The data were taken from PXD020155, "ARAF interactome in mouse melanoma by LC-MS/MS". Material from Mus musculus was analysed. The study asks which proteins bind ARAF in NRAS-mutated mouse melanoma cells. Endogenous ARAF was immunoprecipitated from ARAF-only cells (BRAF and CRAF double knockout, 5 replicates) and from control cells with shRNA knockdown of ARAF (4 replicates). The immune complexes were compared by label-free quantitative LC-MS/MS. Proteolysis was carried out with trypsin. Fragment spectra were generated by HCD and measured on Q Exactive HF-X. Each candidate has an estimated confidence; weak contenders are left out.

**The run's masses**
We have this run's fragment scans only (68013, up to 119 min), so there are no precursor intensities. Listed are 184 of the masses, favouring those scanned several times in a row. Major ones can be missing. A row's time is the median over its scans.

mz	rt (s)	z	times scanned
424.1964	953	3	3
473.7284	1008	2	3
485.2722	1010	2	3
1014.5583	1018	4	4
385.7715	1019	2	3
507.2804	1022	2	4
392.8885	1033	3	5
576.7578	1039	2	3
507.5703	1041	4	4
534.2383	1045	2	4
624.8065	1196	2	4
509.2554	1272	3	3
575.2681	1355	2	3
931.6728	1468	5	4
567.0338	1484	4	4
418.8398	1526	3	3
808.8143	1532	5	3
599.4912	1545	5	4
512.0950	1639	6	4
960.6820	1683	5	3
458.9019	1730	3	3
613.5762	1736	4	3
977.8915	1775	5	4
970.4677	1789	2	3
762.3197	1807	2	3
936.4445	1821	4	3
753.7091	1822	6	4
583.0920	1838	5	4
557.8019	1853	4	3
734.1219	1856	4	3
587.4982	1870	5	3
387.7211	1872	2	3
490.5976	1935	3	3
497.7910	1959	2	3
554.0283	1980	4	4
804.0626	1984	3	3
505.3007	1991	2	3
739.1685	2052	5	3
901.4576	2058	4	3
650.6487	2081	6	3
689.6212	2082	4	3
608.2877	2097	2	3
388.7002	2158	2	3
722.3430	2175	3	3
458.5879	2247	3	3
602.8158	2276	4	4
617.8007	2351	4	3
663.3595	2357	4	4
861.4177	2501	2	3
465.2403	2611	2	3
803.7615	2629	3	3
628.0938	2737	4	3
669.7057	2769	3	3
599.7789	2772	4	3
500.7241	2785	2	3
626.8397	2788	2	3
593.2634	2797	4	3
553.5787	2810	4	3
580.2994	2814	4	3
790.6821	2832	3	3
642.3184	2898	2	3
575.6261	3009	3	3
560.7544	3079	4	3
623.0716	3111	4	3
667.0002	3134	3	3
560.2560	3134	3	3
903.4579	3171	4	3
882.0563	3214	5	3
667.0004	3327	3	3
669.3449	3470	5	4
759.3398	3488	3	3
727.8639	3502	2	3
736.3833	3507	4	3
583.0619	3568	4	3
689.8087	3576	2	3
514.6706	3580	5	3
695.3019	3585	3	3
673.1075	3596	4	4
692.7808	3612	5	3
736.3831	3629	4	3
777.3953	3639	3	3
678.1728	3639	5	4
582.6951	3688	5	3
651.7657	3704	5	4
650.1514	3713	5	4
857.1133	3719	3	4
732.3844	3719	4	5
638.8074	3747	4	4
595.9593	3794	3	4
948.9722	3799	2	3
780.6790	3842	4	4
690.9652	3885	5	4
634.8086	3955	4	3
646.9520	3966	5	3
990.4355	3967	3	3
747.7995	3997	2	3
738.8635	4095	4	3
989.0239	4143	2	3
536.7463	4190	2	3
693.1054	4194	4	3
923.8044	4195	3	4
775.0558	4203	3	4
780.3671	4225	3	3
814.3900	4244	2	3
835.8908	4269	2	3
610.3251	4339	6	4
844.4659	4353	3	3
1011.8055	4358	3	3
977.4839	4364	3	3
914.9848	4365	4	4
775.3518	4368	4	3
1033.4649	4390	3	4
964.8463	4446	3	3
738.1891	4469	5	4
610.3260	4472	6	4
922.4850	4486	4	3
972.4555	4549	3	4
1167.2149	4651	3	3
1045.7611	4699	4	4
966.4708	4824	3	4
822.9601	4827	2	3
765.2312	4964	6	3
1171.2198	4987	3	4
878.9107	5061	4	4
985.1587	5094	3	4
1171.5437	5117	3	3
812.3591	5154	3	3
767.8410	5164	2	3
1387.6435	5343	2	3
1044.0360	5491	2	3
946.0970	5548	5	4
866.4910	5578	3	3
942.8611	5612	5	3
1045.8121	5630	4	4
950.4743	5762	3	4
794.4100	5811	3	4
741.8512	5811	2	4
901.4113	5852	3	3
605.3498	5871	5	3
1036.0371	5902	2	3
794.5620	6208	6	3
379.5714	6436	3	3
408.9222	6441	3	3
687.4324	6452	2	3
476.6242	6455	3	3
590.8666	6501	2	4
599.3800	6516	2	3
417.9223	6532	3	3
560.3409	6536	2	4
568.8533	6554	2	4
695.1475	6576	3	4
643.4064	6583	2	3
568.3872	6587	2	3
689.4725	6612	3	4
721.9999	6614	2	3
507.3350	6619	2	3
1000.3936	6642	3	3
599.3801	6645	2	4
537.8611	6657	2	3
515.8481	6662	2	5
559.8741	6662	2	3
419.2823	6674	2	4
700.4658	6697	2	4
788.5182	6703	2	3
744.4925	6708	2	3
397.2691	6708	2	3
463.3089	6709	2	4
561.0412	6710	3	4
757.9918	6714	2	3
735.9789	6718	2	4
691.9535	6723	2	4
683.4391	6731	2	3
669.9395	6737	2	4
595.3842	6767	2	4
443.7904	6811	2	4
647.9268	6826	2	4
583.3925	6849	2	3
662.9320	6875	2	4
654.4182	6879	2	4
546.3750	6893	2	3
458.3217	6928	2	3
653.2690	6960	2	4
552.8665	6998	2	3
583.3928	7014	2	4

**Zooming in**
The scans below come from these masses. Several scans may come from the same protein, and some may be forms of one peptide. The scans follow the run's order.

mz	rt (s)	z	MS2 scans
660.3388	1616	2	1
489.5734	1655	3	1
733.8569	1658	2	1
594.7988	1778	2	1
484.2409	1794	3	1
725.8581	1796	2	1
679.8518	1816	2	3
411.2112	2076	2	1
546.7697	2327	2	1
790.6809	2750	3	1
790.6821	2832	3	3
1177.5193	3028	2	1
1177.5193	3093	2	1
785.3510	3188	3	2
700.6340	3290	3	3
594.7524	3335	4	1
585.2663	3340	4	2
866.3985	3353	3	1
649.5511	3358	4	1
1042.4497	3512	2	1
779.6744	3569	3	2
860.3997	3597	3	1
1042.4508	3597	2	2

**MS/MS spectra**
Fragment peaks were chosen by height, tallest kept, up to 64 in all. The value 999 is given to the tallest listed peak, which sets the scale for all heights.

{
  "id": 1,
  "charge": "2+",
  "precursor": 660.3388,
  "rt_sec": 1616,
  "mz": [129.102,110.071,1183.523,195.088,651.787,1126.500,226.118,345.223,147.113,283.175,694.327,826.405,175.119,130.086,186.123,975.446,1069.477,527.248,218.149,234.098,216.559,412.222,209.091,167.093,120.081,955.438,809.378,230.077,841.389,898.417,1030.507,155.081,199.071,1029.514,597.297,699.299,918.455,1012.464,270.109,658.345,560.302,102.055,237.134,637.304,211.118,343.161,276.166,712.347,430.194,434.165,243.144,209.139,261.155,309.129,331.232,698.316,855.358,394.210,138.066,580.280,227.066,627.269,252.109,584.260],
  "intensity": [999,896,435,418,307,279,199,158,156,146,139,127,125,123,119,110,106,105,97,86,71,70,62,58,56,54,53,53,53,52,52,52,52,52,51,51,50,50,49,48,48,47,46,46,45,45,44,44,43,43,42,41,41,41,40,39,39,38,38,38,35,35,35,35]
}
Possible sequences:
#1 ARSSPYPTDVAR: uncertain
Source protein: 2-oxoglutarate dehydrogenase complex component E1 (Ogdh, Q60597), if the peptide is right
Assignments: 175.12 y1; 211.12 b2-17; 345.22 y3; 658.35 y6; 918.46 y8; 975.45 b9

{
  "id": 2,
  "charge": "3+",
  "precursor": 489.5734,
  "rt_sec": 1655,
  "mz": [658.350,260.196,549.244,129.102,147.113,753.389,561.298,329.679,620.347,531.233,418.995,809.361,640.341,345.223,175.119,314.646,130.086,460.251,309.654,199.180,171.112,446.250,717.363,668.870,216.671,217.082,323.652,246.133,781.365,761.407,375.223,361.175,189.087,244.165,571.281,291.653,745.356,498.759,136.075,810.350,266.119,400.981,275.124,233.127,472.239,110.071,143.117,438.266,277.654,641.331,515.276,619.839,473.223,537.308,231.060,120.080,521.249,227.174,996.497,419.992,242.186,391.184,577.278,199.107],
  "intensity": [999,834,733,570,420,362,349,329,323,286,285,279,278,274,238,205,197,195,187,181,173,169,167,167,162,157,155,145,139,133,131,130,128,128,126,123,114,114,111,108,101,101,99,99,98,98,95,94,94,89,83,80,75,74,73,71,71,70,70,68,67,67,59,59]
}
Possible sequences:
#1 M[Oxidation]ARSSPYPTDVAR: secure
Source protein: 2-oxoglutarate dehydrogenase complex component E1 (Ogdh, Q60597)
Assignments: 136.08 imm Y; 175.12 y1; 266.12 b5-18^2; 275.12 b5^2; 314.65 b6-18^2; 323.65 b6^2; 329.68 y6^2; 345.22 y3; 460.25 y4; 521.25 a5; 531.23 b5-18; 549.24 b5; 561.30 y5; 640.34 y6-18; 658.35 y6; 781.37 a7; 809.36 b7

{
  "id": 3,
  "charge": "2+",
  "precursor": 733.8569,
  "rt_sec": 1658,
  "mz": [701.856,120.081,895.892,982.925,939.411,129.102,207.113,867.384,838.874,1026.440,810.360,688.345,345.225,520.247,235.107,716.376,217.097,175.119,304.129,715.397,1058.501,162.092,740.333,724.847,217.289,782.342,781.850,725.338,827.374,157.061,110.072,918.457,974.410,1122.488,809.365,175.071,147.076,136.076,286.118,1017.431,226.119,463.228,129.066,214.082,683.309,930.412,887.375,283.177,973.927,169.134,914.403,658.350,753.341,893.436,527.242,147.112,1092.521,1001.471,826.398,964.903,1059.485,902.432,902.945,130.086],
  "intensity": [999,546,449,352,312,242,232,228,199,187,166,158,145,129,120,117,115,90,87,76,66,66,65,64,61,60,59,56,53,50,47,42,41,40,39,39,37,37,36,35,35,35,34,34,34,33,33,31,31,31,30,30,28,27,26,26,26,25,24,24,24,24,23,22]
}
The same neutral mass as scan 2, in a different charge state and at about the same time. Recurring here: scan 2's b7, y1, y3 and y6.
Possible sequences:
#1 M[Oxidation]ARSSPYPTDVAR: probable
Source protein: 2-oxoglutarate dehydrogenase complex component E1 (Ogdh, Q60597)
Assignments: 136.08 imm Y; 175.12 y1; 345.23 y3; 658.35 y6; 701.86 precursor-64^2; 724.85 precursor-18^2; 725.34 precursor-17^2; 809.37 b7; 918.46 y8; 1092.52 y10; 1122.49 b10
Probably mixed in: FSSSGGGGGGGRFSSSSGYGGGSSR, charge 3, m/z 733.65; its peaks: 235.11 b2; 463.23 y5; 520.25 y6; 683.31 y7; 740.33 y8

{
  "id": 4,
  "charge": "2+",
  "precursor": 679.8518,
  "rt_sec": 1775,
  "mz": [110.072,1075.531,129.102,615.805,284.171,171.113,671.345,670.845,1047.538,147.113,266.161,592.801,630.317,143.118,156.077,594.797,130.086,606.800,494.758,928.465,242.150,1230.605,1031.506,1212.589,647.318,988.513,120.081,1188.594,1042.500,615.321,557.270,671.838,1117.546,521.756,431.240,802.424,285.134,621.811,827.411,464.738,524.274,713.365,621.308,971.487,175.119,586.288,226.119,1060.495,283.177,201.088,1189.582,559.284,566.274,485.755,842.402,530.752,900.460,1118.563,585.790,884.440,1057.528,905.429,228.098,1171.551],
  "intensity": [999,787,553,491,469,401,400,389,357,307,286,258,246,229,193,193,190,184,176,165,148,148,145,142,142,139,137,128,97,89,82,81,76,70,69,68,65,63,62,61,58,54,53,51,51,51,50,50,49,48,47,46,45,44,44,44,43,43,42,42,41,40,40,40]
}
Possible sequences:
#1 VAAEWRNTFHK: secure
Source protein: 2-oxoglutarate dehydrogenase complex component E1 (Ogdh, Q60597)
Assignments: 110.07 imm H; 120.08 imm F; 129.10 y1-18; 130.09 y1-17; 143.12 a2; 147.11 y1; 171.11 b2; 201.09 internal AE; 242.15 b3; 266.16 y2-18; 284.17 y2; 285.13 internal FH; 431.24 y3; 464.74 b8^2; 485.76 y7-18^2; 494.76 y7^2; 557.27 b5; 559.28 y8^2; 585.79 y9-18^2; 586.29 y9-17^2; 594.80 y9^2; 606.80 b10^2; 621.31 y10-18^2; 621.81 y10-17^2; 630.32 y10^2; 670.85 precursor-18^2; 671.35 precursor-17^2; 713.37 b6; 802.42 y6; 827.41 b7; 928.47 b8; 971.49 y7-17; 988.51 y7; 1047.54 a9; 1057.53 b9-18; 1075.53 b9; 1117.55 y8; 1171.55 y9-17; 1188.59 y9; 1212.59 b10

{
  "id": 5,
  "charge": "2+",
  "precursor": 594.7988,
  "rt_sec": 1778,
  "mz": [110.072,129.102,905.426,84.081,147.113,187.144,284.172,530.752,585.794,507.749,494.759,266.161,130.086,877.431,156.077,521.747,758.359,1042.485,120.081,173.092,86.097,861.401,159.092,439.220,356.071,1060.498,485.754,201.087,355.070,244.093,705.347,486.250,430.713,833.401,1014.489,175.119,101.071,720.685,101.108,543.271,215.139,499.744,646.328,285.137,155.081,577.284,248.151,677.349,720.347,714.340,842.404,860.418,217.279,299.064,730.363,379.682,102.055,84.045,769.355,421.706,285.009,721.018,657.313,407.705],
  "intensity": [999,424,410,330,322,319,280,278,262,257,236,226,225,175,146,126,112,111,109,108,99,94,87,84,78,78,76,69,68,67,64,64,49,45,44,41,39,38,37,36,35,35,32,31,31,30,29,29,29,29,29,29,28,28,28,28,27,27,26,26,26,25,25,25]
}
Relative to scan 4, the neutral mass is about 170.11 Da lighter. Shared peaks include scan 4's y1, y2 and y7^2. Shifted by that mass, divided by the ion's charge: scan 4's b6 to 543.27 (b4 here), b7 to 657.31 (b5 here), b8 to 758.36 (b6 here), b8^2 to 379.68 (b6^2 here), b9 to 905.43 (b7 here).
Possible sequences:
#1 AEWRNTFHK: secure
Source protein: 2-oxoglutarate dehydrogenase complex component E1 (Ogdh, Q60597)
Assignments: 84.05 imm E-18; 84.08 imm K-17; 101.11 imm K; 102.06 imm E; 110.07 imm H; 120.08 imm F; 129.10 y1-18; 130.09 y1-17; 147.11 y1; 159.09 imm W; 173.09 a2; 201.09 b2; 266.16 y2-18; 284.17 y2; 285.14 internal FH; 379.68 b6^2; 485.75 y7-18^2; 486.25 y7-17^2; 494.76 y7^2; 521.75 b8^2; 543.27 b4; 585.79 precursor-18^2; 646.33 y5; 657.31 b5; 730.36 a6; 758.36 b6; 877.43 a7; 905.43 b7; 1014.49 a8; 1042.49 b8

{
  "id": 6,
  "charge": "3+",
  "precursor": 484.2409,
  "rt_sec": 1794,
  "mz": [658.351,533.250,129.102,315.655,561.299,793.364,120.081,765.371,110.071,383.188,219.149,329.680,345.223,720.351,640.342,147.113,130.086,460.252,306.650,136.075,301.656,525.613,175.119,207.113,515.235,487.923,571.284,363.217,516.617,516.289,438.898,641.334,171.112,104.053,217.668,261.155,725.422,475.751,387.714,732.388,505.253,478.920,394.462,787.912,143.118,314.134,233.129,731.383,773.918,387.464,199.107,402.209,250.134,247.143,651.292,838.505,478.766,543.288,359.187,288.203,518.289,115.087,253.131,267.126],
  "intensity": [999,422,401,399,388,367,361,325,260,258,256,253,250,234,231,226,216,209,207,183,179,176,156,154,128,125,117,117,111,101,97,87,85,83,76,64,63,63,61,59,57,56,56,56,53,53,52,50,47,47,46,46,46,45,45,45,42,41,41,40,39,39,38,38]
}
Relative to scan 2, this peptide measures about 16.00 Da lighter. The peaks in common include that scan's y1, y3, y4, y5, y6 and y6^2. Moved by the same mass, divided by the ion's charge: that scan's b5 to 533.25, b5^2 to 267.13, b6^2 to 315.66, b7 to 793.36.
Possible sequences:
#1 MARSSPYPTDVAR: secure
Source protein: 2-oxoglutarate dehydrogenase complex component E1 (Ogdh, Q60597)
Assignments: 104.05 imm M; 136.08 imm Y; 143.12 internal VA-28; 171.11 internal VA; 175.12 y1; 199.11 internal PT; 267.13 b5^2; 306.65 b6-18^2; 314.13 internal PTD; 315.66 b6^2; 329.68 y6^2; 345.22 y3; 359.19 b3; 402.21 y7-18^2; 460.25 y4; 505.25 a5; 515.24 b5-18; 533.25 b5; 543.29 y5-18; 561.30 y5; 640.34 y6-18; 658.35 y6; 765.37 a7; 793.36 b7

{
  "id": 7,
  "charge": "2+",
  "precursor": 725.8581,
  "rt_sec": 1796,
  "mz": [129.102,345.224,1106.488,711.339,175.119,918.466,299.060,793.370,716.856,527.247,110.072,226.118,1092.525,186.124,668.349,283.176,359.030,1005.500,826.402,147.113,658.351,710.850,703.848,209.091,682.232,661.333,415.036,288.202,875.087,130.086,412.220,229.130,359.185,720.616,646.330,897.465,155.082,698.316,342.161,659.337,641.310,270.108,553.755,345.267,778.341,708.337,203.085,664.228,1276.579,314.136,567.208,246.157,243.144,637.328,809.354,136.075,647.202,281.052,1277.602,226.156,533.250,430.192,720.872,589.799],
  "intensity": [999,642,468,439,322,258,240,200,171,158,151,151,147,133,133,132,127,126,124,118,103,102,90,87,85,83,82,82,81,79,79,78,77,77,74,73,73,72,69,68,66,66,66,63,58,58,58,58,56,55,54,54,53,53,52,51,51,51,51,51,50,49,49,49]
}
The same neutral mass as scan 6, in a different charge state and at about the same time. Shared peaks include that scan's b3, b5, b7, y1, y3 and y6.
Possible sequences:
#1 MARSSPYPTDVAR: secure
Source protein: 2-oxoglutarate dehydrogenase complex component E1 (Ogdh, Q60597)
Assignments: 136.08 imm Y; 175.12 y1; 203.09 b2; 229.13 y2-17; 246.16 y2; 314.14 internal PTD; 342.16 b3-17; 345.22 y3; 359.19 b3; 533.25 b5; 553.76 b10^2; 658.35 y6; 716.86 precursor-18^2; 793.37 b7; 918.47 y8; 1005.50 y9; 1092.53 y10; 1106.49 b10

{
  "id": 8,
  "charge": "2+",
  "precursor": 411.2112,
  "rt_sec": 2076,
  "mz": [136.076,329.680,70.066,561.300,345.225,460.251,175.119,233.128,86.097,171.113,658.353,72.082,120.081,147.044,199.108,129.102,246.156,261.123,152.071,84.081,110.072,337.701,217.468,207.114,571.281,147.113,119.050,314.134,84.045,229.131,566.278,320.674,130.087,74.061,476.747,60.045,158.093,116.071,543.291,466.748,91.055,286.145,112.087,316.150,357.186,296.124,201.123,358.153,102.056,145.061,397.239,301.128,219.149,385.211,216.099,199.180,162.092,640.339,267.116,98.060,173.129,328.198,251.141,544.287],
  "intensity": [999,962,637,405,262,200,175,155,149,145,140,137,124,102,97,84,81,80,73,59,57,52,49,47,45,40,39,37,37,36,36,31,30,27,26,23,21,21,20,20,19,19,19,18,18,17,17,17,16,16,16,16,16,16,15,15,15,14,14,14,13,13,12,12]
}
Against scan 6, the neutral mass is about 629.29 Da lighter. Shared peaks include that scan's y1, y3, y4, y5, y6 and y6^2.
Possible sequences:
#1 YPTDVAR: secure
Source protein: 2-oxoglutarate dehydrogenase complex component E1 (Ogdh, Q60597)
Assignments: 70.07 imm P; 72.08 imm V; 74.06 imm T; 112.09 imm R-17; 136.08 imm Y; 158.09 y1-17; 171.11 internal VA; 175.12 y1; 199.11 internal PT; 229.13 y2-17; 233.13 a2; 246.16 y2; 261.12 b2; 296.12 internal PTD-18; 314.13 internal PTD; 316.15 internal TDV; 320.67 y6-18^2; 328.20 y3-17; 329.68 y6^2; 345.23 y3; 460.25 y4; 543.29 y5-18; 561.30 y5; 640.34 y6-18; 658.35 y6

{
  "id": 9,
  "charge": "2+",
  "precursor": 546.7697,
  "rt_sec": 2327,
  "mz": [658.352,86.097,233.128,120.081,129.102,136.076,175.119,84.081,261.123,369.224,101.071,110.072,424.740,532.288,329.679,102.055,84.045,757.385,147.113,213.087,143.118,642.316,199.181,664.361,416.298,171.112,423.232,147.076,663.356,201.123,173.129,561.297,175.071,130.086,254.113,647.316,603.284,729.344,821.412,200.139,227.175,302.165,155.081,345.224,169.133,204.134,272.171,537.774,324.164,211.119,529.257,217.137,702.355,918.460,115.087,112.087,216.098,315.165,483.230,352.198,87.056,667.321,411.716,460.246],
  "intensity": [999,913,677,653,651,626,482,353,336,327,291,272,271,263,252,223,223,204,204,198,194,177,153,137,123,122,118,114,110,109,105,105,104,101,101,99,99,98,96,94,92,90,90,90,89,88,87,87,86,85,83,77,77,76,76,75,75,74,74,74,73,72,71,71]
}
Relative to scan 8, this peptide measures about 271.12 Da heavier. Recurring here: scan 8's y1, y3, y4, y5, y6 and y6^2.
Possible sequences:
#1 SSPYPTDVAR: secure
Source protein: 2-oxoglutarate dehydrogenase complex component E1 (Ogdh, Q60597)
Assignments: 112.09 imm R-17; 136.08 imm Y; 147.08 a2; 175.07 b2; 175.12 y1; 254.11 b3-18; 329.68 y6^2; 345.22 y3; 460.25 y4; 561.30 y5; 658.35 y6; 821.41 y7; 918.46 y8

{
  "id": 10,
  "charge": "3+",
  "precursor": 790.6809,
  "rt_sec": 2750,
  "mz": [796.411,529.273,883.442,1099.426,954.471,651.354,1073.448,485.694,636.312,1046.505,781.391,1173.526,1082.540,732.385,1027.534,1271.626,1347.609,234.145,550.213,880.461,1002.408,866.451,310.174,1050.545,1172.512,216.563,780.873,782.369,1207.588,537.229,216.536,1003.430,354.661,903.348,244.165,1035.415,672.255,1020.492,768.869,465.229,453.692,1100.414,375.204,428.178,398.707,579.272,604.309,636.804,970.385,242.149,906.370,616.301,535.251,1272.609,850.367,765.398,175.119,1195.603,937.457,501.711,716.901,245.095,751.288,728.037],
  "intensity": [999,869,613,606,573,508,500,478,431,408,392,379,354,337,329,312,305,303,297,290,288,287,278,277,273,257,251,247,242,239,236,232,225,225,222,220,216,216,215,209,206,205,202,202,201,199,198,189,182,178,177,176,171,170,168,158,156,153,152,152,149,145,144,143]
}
Possible sequences:
#1 RNGHNEM[Oxidation]DEPM[Oxidation]FTQPLMYK: secure
Source protein: 2-oxoglutarate dehydrogenase complex component E1 (Ogdh, Q60597)
Assignments: 310.17 y2; 354.66 b6^2; 428.18 b7^2; 465.23 b4; 485.69 b8^2; 550.21 b9^2; 579.27 b5; 604.31 y10-64^2; 636.31 y10^2; 651.35 y5; 672.26 b11^2; 880.46 y7; 970.39 b8; 1027.53 y8; 1099.43 b9; 1271.63 y10

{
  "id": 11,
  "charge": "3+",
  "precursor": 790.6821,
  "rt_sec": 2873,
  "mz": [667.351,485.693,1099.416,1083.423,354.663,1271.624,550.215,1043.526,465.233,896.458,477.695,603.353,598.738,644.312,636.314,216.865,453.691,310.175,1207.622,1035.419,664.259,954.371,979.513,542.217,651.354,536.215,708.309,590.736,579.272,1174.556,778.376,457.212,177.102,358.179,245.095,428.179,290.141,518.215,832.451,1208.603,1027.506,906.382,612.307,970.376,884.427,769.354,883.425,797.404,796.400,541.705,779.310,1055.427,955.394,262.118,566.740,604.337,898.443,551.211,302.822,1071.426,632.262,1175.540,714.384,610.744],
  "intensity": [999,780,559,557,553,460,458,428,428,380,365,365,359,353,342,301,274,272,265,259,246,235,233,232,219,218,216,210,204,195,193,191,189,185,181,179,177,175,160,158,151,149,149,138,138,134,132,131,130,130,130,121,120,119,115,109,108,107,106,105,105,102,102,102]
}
Same precursor as scan 10, but 2 min later. A modification may sit on another residue here, which would move the fragments between the two sites. The peaks in common include that scan's b7^2, b8, b8^2, b9, b9^2, y2, y10 and y10^2.
Possible sequences:
#1 RNGHNEM[Oxidation]DEPMFTQPLM[Oxidation]YK: secure
Source protein: 2-oxoglutarate dehydrogenase complex component E1 (Ogdh, Q60597)
Assignments: 290.14 b5^2; 310.18 y2; 354.66 b6^2; 358.18 internal PLM[Oxidation]; 428.18 b7^2; 457.21 y3; 465.23 b4; 485.69 b8^2; 541.71 b9-17^2; 550.22 b9^2; 579.27 b5; 598.74 b10^2; 603.35 y5-64; 636.31 y10^2; 664.26 b11^2; 667.35 y5; 708.31 b6; 769.35 precursor-64^3; 778.38 y6-17; 779.31 b13-18^2; 832.45 y7-64; 896.46 y7; 906.38 b8-64; 970.38 b8; 1035.42 b9-64; 1043.53 y8; 1071.43 a9; 1099.42 b9; 1174.56 y9; 1207.62 y10-64; 1271.62 y10

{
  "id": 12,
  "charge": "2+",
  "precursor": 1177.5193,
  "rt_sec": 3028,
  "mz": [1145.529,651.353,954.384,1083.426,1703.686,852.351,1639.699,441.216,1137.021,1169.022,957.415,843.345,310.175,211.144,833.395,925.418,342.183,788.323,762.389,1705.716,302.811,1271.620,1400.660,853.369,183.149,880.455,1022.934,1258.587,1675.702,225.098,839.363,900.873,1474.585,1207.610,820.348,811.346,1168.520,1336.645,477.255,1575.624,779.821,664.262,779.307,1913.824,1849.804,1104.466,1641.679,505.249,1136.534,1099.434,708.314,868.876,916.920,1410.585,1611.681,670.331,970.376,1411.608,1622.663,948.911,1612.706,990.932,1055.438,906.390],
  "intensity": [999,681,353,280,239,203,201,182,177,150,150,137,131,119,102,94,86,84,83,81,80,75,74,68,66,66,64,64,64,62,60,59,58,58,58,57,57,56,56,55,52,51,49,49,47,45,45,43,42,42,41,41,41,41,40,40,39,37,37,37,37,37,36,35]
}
Against scan 10, the neutral mass is about 16.00 Da lighter. Recurring here: scan 10's y2, y5, y7 and y10. Shifted by that mass, divided by the ion's charge: that scan's b8 to 954.38, b9 to 1083.43, b11^2 to 664.26.
Possible sequences:
#1 RNGHNEMDEPM[Oxidation]FTQPLMYK: secure
Source protein: 2-oxoglutarate dehydrogenase complex component E1 (Ogdh, Q60597)
Assignments: 183.15 internal PL-28; 211.14 internal PL; 310.18 y2; 342.18 internal PLM; 441.22 y3; 505.25 internal PLMY; 651.35 y5; 664.26 b11^2; 708.31 b6; 762.39 y6-17; 779.31 b13-18^2; 788.32 b13^2; 839.36 b7; 843.35 b14-18^2; 852.35 b14^2; 880.46 y7; 900.87 b15^2; 948.91 b16-17^2; 954.38 b8; 957.42 b16^2; 1022.93 b17^2; 1055.44 a9; 1083.43 b9; 1104.47 b18^2; 1145.53 precursor-64^2; 1168.52 precursor-18^2; 1169.02 precursor-17^2; 1207.61 y10-64; 1271.62 y10; 1400.66 y11; 1410.59 b12-64; 1474.59 b12; 1575.62 b13; 1639.70 b14-64; 1675.70 a14; 1703.69 b14; 1913.82 b16

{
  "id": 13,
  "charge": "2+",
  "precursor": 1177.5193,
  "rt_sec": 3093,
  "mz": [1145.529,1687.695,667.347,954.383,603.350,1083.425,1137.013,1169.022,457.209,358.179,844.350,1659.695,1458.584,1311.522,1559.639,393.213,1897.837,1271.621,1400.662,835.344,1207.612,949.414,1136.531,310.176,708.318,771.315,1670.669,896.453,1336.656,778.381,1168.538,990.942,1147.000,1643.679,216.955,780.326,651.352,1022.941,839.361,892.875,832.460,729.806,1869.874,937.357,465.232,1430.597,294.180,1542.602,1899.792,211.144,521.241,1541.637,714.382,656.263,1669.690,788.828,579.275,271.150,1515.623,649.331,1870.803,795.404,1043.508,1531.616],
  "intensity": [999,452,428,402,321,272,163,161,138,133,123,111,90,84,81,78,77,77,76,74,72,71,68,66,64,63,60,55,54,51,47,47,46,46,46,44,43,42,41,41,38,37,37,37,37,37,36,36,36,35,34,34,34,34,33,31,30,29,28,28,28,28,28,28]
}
Same precursor as scan 12. A modification may sit on another residue here, which would move the fragments between the two sites. Shared peaks include scan 12's b6, b7, b8, b9, b17^2, y2, y10 and y11.
Possible sequences:
#1 RNGHNEMDEPMFTQPLM[Oxidation]YK: secure
Source protein: 2-oxoglutarate dehydrogenase complex component E1 (Ogdh, Q60597)
Assignments: 211.14 internal PL; 271.15 b2; 310.18 y2; 358.18 internal PLM[Oxidation]; 393.21 y3-64; 457.21 y3; 465.23 b4; 521.24 internal PLM[Oxidation]Y; 579.28 b5; 603.35 y5-64; 656.26 b11^2; 667.35 y5; 708.32 b6; 729.81 b12^2; 771.32 b13-18^2; 778.38 y6-17; 780.33 b13^2; 795.40 y6; 832.46 y7-64; 835.34 b14-18^2; 839.36 b7; 844.35 b14^2; 892.88 b15^2; 896.45 y7; 937.36 b8-17; 949.41 b16^2; 954.38 b8; 1022.94 b17^2; 1043.51 y8; 1083.43 b9; 1169.02 precursor-17^2; 1207.61 y10-64; 1271.62 y10; 1311.52 b11; 1336.66 y11-64; 1400.66 y11; 1430.60 a12; 1458.58 b12; 1541.64 b13-18; 1542.60 b13-17; 1559.64 b13; 1659.70 a14; 1669.69 b14-18; 1670.67 b14-17; 1687.70 b14; 1897.84 b16

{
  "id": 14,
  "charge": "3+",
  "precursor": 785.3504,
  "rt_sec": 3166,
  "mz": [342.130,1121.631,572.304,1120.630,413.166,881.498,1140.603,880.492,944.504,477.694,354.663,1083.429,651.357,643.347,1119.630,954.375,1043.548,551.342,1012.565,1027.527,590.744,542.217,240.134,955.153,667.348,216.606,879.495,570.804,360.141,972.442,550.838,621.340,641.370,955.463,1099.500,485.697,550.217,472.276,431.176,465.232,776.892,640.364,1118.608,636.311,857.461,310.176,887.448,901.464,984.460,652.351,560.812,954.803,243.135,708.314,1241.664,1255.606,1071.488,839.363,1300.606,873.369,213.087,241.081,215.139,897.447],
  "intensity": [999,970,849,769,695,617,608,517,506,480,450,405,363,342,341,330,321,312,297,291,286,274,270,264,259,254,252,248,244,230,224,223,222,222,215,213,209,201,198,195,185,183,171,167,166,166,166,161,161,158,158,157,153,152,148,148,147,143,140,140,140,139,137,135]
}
The same neutral mass as scan 12, in a different charge state, but 2 min later. Recurring here: scan 12's b6, b7, b8, b9, y2 and y5.
Possible sequences:
#1 RNGHNEMDEPM[Oxidation]FTQPLMYK: secure
Source protein: 2-oxoglutarate dehydrogenase complex component E1 (Ogdh, Q60597)
Assignments: 310.18 y2; 354.66 b6^2; 465.23 b4; 477.69 b8^2; 542.22 b9^2; 590.74 b10^2; 636.31 y10^2; 651.36 y5; 708.31 b6; 839.36 b7; 954.38 b8; 1027.53 y8; 1083.43 b9

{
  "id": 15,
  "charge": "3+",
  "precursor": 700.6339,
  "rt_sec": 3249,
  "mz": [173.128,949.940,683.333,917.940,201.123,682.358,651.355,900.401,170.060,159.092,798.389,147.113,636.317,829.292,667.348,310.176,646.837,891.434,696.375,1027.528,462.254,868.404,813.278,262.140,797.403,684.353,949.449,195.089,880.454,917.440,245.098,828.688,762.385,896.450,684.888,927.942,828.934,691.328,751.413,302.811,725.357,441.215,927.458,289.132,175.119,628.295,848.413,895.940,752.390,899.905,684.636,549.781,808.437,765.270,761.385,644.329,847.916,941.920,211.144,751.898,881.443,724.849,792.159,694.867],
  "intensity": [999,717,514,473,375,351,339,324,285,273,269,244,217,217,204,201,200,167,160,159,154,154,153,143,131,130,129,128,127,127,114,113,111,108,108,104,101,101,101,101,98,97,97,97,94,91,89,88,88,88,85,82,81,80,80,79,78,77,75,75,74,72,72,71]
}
Compared with scan 12, the neutral mass is about 254.14 Da lighter. Shared peaks include scan 12's y2, y3, y5 and y7. Moved by the same mass: that scan's b9 to 829.29 (b7 here).
Possible sequences:
#1 GHNEM[Oxidation]DEPM[Oxidation]FTQPLMYK: secure
Source protein: 2-oxoglutarate dehydrogenase complex component E1 (Ogdh, Q60597)
Assignments: 147.11 y1; 195.09 b2; 310.18 y2; 441.22 y3; 636.32 y10^2; 651.36 y5; 762.39 y6-17; 829.29 b7; 880.45 y7; 1027.53 y8

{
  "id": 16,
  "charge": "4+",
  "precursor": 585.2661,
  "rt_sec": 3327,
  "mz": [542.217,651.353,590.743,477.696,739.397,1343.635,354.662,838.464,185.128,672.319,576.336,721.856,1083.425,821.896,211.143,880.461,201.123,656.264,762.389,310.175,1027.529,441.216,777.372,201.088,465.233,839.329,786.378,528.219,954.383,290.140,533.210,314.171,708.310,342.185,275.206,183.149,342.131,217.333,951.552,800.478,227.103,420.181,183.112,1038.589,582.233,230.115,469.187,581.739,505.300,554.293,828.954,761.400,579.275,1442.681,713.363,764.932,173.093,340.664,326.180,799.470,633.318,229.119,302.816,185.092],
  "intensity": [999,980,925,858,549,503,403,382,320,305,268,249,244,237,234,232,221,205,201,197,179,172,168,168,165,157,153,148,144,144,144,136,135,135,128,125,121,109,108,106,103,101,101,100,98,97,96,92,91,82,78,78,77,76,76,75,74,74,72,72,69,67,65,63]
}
Relative to scan 12, this peptide measures about 15.99 Da lighter. Shared peaks include scan 12's b6, b8, b9, y2, y3, y5 and y7. Shifted by that mass, divided by the ion's charge: scan 12's b11^2 to 656.26.
Possible sequences:
#1 RNGHNEMDEPMFTQPLMYK: secure
Source protein: 2-oxoglutarate dehydrogenase complex component E1 (Ogdh, Q60597)
Assignments: 183.15 internal PL-28; 211.14 internal PL; 227.10 internal EP; 230.12 internal TQ; 290.14 b5^2; 310.18 y2; 326.18 y5^2; 342.13 internal DEP; 342.19 internal PLM; 354.66 b6^2; 420.18 b7^2; 441.22 y3; 465.23 b4; 469.19 b8-17^2; 477.70 b8^2; 533.21 b9-18^2; 542.22 b9^2; 579.28 b5; 581.74 b10-18^2; 582.23 b10-17^2; 590.74 b10^2; 651.35 y5; 656.26 b11^2; 708.31 b6; 762.39 y6-17; 880.46 y7; 954.38 b8; 1027.53 y8; 1083.43 b9

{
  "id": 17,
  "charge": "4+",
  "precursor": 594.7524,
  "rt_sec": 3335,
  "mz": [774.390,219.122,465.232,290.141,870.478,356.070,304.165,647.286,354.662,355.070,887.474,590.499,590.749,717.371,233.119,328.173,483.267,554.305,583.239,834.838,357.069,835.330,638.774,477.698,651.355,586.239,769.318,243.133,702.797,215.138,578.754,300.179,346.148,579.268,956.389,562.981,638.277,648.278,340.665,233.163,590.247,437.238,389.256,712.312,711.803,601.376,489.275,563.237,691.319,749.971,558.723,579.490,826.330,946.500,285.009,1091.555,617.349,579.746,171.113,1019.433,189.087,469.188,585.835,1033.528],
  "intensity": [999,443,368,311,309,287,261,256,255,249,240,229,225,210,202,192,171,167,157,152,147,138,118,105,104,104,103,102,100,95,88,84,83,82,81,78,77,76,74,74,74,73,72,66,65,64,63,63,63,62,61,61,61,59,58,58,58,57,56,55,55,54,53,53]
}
Possible sequences: unidentified

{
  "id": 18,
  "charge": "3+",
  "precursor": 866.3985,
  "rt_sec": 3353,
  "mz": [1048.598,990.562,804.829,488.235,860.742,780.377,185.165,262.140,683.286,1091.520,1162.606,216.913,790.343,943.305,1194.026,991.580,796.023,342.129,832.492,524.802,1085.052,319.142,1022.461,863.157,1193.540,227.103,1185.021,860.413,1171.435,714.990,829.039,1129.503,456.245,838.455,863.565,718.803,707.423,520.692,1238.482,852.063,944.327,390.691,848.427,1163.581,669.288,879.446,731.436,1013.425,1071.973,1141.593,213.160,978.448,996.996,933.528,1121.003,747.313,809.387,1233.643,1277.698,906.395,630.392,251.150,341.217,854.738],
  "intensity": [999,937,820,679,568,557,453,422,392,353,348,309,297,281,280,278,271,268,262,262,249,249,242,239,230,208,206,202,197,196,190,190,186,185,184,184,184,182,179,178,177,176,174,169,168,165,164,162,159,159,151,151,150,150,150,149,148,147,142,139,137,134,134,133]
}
Possible sequences:
#1 NGHNEM[Oxidation]DEPMFTQPLMYKQIR at M+2: uncertain
#2 NGHNEMDEPM[Oxidation]FTQPLMYKQIR at M+2: outside chance
Source protein: 2-oxoglutarate dehydrogenase complex component E1 (Ogdh, Q60597), if the peptide is right
Assignments (best match): 520.69 b9^2; 524.80 y8^2; 707.42 y5; 838.46 y6; 943.31 b8; 1048.60 y8; 1171.44 b10; 1277.70 y10

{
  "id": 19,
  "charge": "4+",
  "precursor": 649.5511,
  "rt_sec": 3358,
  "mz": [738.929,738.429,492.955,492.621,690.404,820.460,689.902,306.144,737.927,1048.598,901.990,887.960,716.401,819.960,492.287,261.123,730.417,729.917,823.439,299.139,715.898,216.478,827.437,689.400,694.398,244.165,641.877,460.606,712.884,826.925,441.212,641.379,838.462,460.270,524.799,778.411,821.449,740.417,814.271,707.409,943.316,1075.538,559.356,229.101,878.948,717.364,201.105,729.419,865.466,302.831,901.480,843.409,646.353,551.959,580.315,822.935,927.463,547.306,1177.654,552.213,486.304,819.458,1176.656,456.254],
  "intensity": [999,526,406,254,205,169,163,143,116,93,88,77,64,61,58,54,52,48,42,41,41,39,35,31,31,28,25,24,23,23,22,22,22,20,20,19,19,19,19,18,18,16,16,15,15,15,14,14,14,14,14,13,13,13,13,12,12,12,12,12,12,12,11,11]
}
Possible sequences:
#1 NGHNEM[Oxidation]DEPMFTQPLMYKQIR: probable
Source protein: 2-oxoglutarate dehydrogenase complex component E1 (Ogdh, Q60597)
Assignments: 524.80 y8^2; 552.21 b5; 580.32 y9-17^2; 690.40 y5-17; 707.41 y5; 712.88 y11^2; 778.41 y12^2; 814.27 b7; 821.45 y6-17; 826.93 y13^2; 838.46 y6; 943.32 b8; 1048.60 y8; 1176.66 y9; 1177.65 y9+i

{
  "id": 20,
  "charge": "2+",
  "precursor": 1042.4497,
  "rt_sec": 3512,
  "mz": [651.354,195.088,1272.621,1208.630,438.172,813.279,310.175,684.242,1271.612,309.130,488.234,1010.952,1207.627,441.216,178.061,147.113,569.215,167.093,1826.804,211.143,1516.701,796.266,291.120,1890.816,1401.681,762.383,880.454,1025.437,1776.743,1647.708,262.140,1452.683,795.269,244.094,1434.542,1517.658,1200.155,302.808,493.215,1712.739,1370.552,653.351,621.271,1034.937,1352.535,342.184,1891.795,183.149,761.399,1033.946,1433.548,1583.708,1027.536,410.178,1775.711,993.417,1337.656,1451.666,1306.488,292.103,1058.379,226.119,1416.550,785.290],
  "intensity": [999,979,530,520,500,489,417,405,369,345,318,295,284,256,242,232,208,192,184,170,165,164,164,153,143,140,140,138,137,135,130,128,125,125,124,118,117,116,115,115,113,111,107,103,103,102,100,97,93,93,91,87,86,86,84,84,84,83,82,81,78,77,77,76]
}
Against scan 15, the neutral mass is about 16.00 Da lighter. Recurring here: scan 15's b2, y1, y2, y3, y5, y7 and y8. Shifted by that mass: scan 15's b7 to 813.28.
Possible sequences:
#1 GHNEMDEPM[Oxidation]FTQPLMYK: secure
Source protein: 2-oxoglutarate dehydrogenase complex component E1 (Ogdh, Q60597)
Assignments: 147.11 y1; 167.09 a2; 183.15 internal PL-28; 195.09 b2; 211.14 internal PL; 226.12 internal QP; 244.09 internal NE; 291.12 b3-18; 292.10 b3-17; 309.13 b3; 310.18 y2; 342.18 internal PLM; 410.18 a4; 438.17 b4; 441.22 y3; 569.22 b5; 621.27 internal PM[Oxidation]FTQ; 651.35 y5; 684.24 b6; 762.38 y6-17; 785.29 a7; 795.27 b7-18; 796.27 b7-17; 813.28 b7; 880.45 y7; 1027.54 y8; 1033.95 precursor-17^2; 1271.61 y10; 1272.62 y10+i; 1433.55 b12; 1434.54 b12+i

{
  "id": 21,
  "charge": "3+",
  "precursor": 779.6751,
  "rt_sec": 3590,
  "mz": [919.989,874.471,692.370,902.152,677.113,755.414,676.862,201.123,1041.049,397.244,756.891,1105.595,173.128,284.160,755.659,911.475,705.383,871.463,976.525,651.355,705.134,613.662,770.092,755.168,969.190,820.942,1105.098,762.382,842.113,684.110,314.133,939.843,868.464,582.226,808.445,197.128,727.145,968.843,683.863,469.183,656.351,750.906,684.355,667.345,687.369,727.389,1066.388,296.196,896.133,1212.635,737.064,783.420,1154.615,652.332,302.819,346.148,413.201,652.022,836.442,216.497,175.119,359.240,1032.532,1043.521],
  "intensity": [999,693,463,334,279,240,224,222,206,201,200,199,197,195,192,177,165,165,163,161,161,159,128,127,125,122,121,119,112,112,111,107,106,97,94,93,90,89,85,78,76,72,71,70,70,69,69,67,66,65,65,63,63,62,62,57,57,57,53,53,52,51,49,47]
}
Possible sequences:
#1 RNGHN[Ammonia-loss]EMDEPMFTQPLM[Oxidation]YK: outside chance
#2 RN[Ammonia-loss]GHNEMDEPMFTQPLM[Oxidation]YK: outside chance
#3 RN[Ammonia-loss]GHNEMDEPM[Oxidation]FTQPLMYK: outside chance
Source protein: 2-oxoglutarate dehydrogenase complex component E1 (Ogdh, Q60597), if the peptide is right
Assignments (best match): 346.15 b6^2; 469.18 b8^2; 582.23 b10^2; 667.35 y5; 1043.52 y8; 1066.39 b9

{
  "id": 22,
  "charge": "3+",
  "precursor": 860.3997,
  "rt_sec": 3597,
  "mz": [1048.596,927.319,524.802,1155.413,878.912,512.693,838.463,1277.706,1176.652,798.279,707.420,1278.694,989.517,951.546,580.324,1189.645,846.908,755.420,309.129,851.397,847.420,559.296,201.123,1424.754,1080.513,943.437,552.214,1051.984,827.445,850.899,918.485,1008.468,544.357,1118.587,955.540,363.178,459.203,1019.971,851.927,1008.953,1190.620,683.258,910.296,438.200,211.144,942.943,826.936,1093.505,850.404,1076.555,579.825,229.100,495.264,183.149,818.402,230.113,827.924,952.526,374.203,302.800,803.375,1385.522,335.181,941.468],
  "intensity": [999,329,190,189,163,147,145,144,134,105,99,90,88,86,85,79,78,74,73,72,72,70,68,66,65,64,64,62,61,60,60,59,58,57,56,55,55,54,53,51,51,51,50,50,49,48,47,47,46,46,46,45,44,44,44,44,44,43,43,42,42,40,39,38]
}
Compared with scan 19, the neutral mass is about 16.00 Da lighter. The peaks in common include that scan's b5, y5, y6, y8, y8^2, y9 and y13^2. Shifted by that mass: scan 19's b7 to 798.28, b8 to 927.32.
Possible sequences:
#1 NGHNEMDEPMFTQPLMYKQIR: secure
Source protein: 2-oxoglutarate dehydrogenase complex component E1 (Ogdh, Q60597)
Assignments: 183.15 internal PL-28; 211.14 internal PL; 229.10 internal PM; 230.11 internal TQ; 309.13 b3; 512.69 b9^2; 524.80 y8^2; 544.36 y4; 552.21 b5; 580.32 y9-17^2; 683.26 b6; 707.42 y5; 798.28 b7; 803.38 y19^3; 826.94 y13^2; 838.46 y6; 910.30 b8-17; 927.32 b8; 951.55 y7; 1048.60 y8; 1155.41 b10; 1176.65 y9; 1277.71 y10; 1385.52 b12-18; 1424.75 y11

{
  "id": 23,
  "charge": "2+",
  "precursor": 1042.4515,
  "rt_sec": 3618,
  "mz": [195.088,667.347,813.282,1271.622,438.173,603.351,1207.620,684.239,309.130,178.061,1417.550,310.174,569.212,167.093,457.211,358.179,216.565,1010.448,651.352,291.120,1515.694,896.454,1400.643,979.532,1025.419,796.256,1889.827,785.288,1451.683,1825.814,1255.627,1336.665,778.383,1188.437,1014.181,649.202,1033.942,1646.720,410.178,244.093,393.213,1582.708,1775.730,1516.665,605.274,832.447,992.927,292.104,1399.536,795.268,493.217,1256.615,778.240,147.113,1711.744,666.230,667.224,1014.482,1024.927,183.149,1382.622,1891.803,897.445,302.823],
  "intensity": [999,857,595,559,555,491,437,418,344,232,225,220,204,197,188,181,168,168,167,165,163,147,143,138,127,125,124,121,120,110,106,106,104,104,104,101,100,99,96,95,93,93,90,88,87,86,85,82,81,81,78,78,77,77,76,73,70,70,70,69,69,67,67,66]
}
The same precursor as scan 20, but 2 min later. A modification may sit on another residue here, which would move the fragments between the two sites. Recurring here: scan 20's b3, b4, b5, b6, b7, y1, y2 and y10.
Possible sequences:
#1 GHNEMDEPMFTQPLM[Oxidation]YK: secure
Source protein: 2-oxoglutarate dehydrogenase complex component E1 (Ogdh, Q60597)
Assignments: 147.11 y1; 167.09 a2; 195.09 b2; 244.09 internal NE; 291.12 b3-18; 292.10 b3-17; 309.13 b3; 310.17 y2; 358.18 internal PLM[Oxidation]; 393.21 y3-64; 410.18 a4; 438.17 b4; 457.21 y3; 569.21 b5; 603.35 y5-64; 605.27 internal PMFTQ; 666.23 b6-18; 667.35 y5; 684.24 b6; 778.38 y6-17; 785.29 a7; 795.27 b7-18; 796.26 b7-17; 813.28 b7; 896.45 y7; 1010.45 precursor-64^2; 1033.94 precursor-17^2; 1188.44 b10; 1207.62 y10-64; 1271.62 y10; 1336.67 y11-64; 1399.54 b12-18; 1417.55 b12; 1451.68 y12-64; 1515.69 y12; 1646.72 y13; 1825.81 y15-64

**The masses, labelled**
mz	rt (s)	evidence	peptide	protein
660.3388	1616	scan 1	ARSSPYPTDVAR (only a guess)	Ogdh, if the peptide is right
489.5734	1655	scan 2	M[Oxidation]ARSSPYPTDVAR	Ogdh
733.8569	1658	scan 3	M[Oxidation]ARSSPYPTDVAR	Ogdh
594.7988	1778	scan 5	AEWRNTFHK	Ogdh
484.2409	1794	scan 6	MARSSPYPTDVAR	Ogdh
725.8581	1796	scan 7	MARSSPYPTDVAR	Ogdh
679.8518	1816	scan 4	VAAEWRNTFHK	Ogdh
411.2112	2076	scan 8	YPTDVAR	Ogdh
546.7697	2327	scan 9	SSPYPTDVAR	Ogdh
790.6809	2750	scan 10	RNGHNEM[Oxidation]DEPM[Oxidation]FTQPLMYK	Ogdh
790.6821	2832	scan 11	RNGHNEM[Oxidation]DEPMFTQPLM[Oxidation]YK	Ogdh
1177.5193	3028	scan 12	RNGHNEMDEPM[Oxidation]FTQPLMYK	Ogdh
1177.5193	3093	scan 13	RNGHNEMDEPMFTQPLM[Oxidation]YK	Ogdh
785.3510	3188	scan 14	RNGHNEMDEPM[Oxidation]FTQPLMYK	Ogdh
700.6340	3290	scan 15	GHNEM[Oxidation]DEPM[Oxidation]FTQPLMYK	Ogdh
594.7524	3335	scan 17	unassigned	-
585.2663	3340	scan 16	RNGHNEMDEPMFTQPLMYK	Ogdh
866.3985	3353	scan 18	NGHNEM[Oxidation]DEPMFTQPLMYKQIR at M+2 (only a guess)	Ogdh, if the peptide is right
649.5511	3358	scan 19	NGHNEM[Oxidation]DEPMFTQPLMYKQIR	Ogdh
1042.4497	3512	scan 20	GHNEMDEPM[Oxidation]FTQPLMYK	Ogdh
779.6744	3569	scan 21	RNGHN[Ammonia-loss]EMDEPMFTQPLM[Oxidation]YK (only a guess)	Ogdh, if the peptide is right
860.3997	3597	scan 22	NGHNEMDEPMFTQPLMYKQIR	Ogdh
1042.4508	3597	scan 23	GHNEMDEPMFTQPLM[Oxidation]YK	Ogdh

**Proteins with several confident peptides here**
- Scans 2, 3, 4, 5, 6, 7, 8, 9, 10, 11, 12, 13, 14, 15, 16, 19, 20, 22 and 23: 8 peptides of 2-oxoglutarate dehydrogenase complex component E1 (Ogdh, Q60597). These scans cover residues 454-466, 489-499 and 510-531 of its 1023 residues. Scans 1, 18 and 21 may belong here too.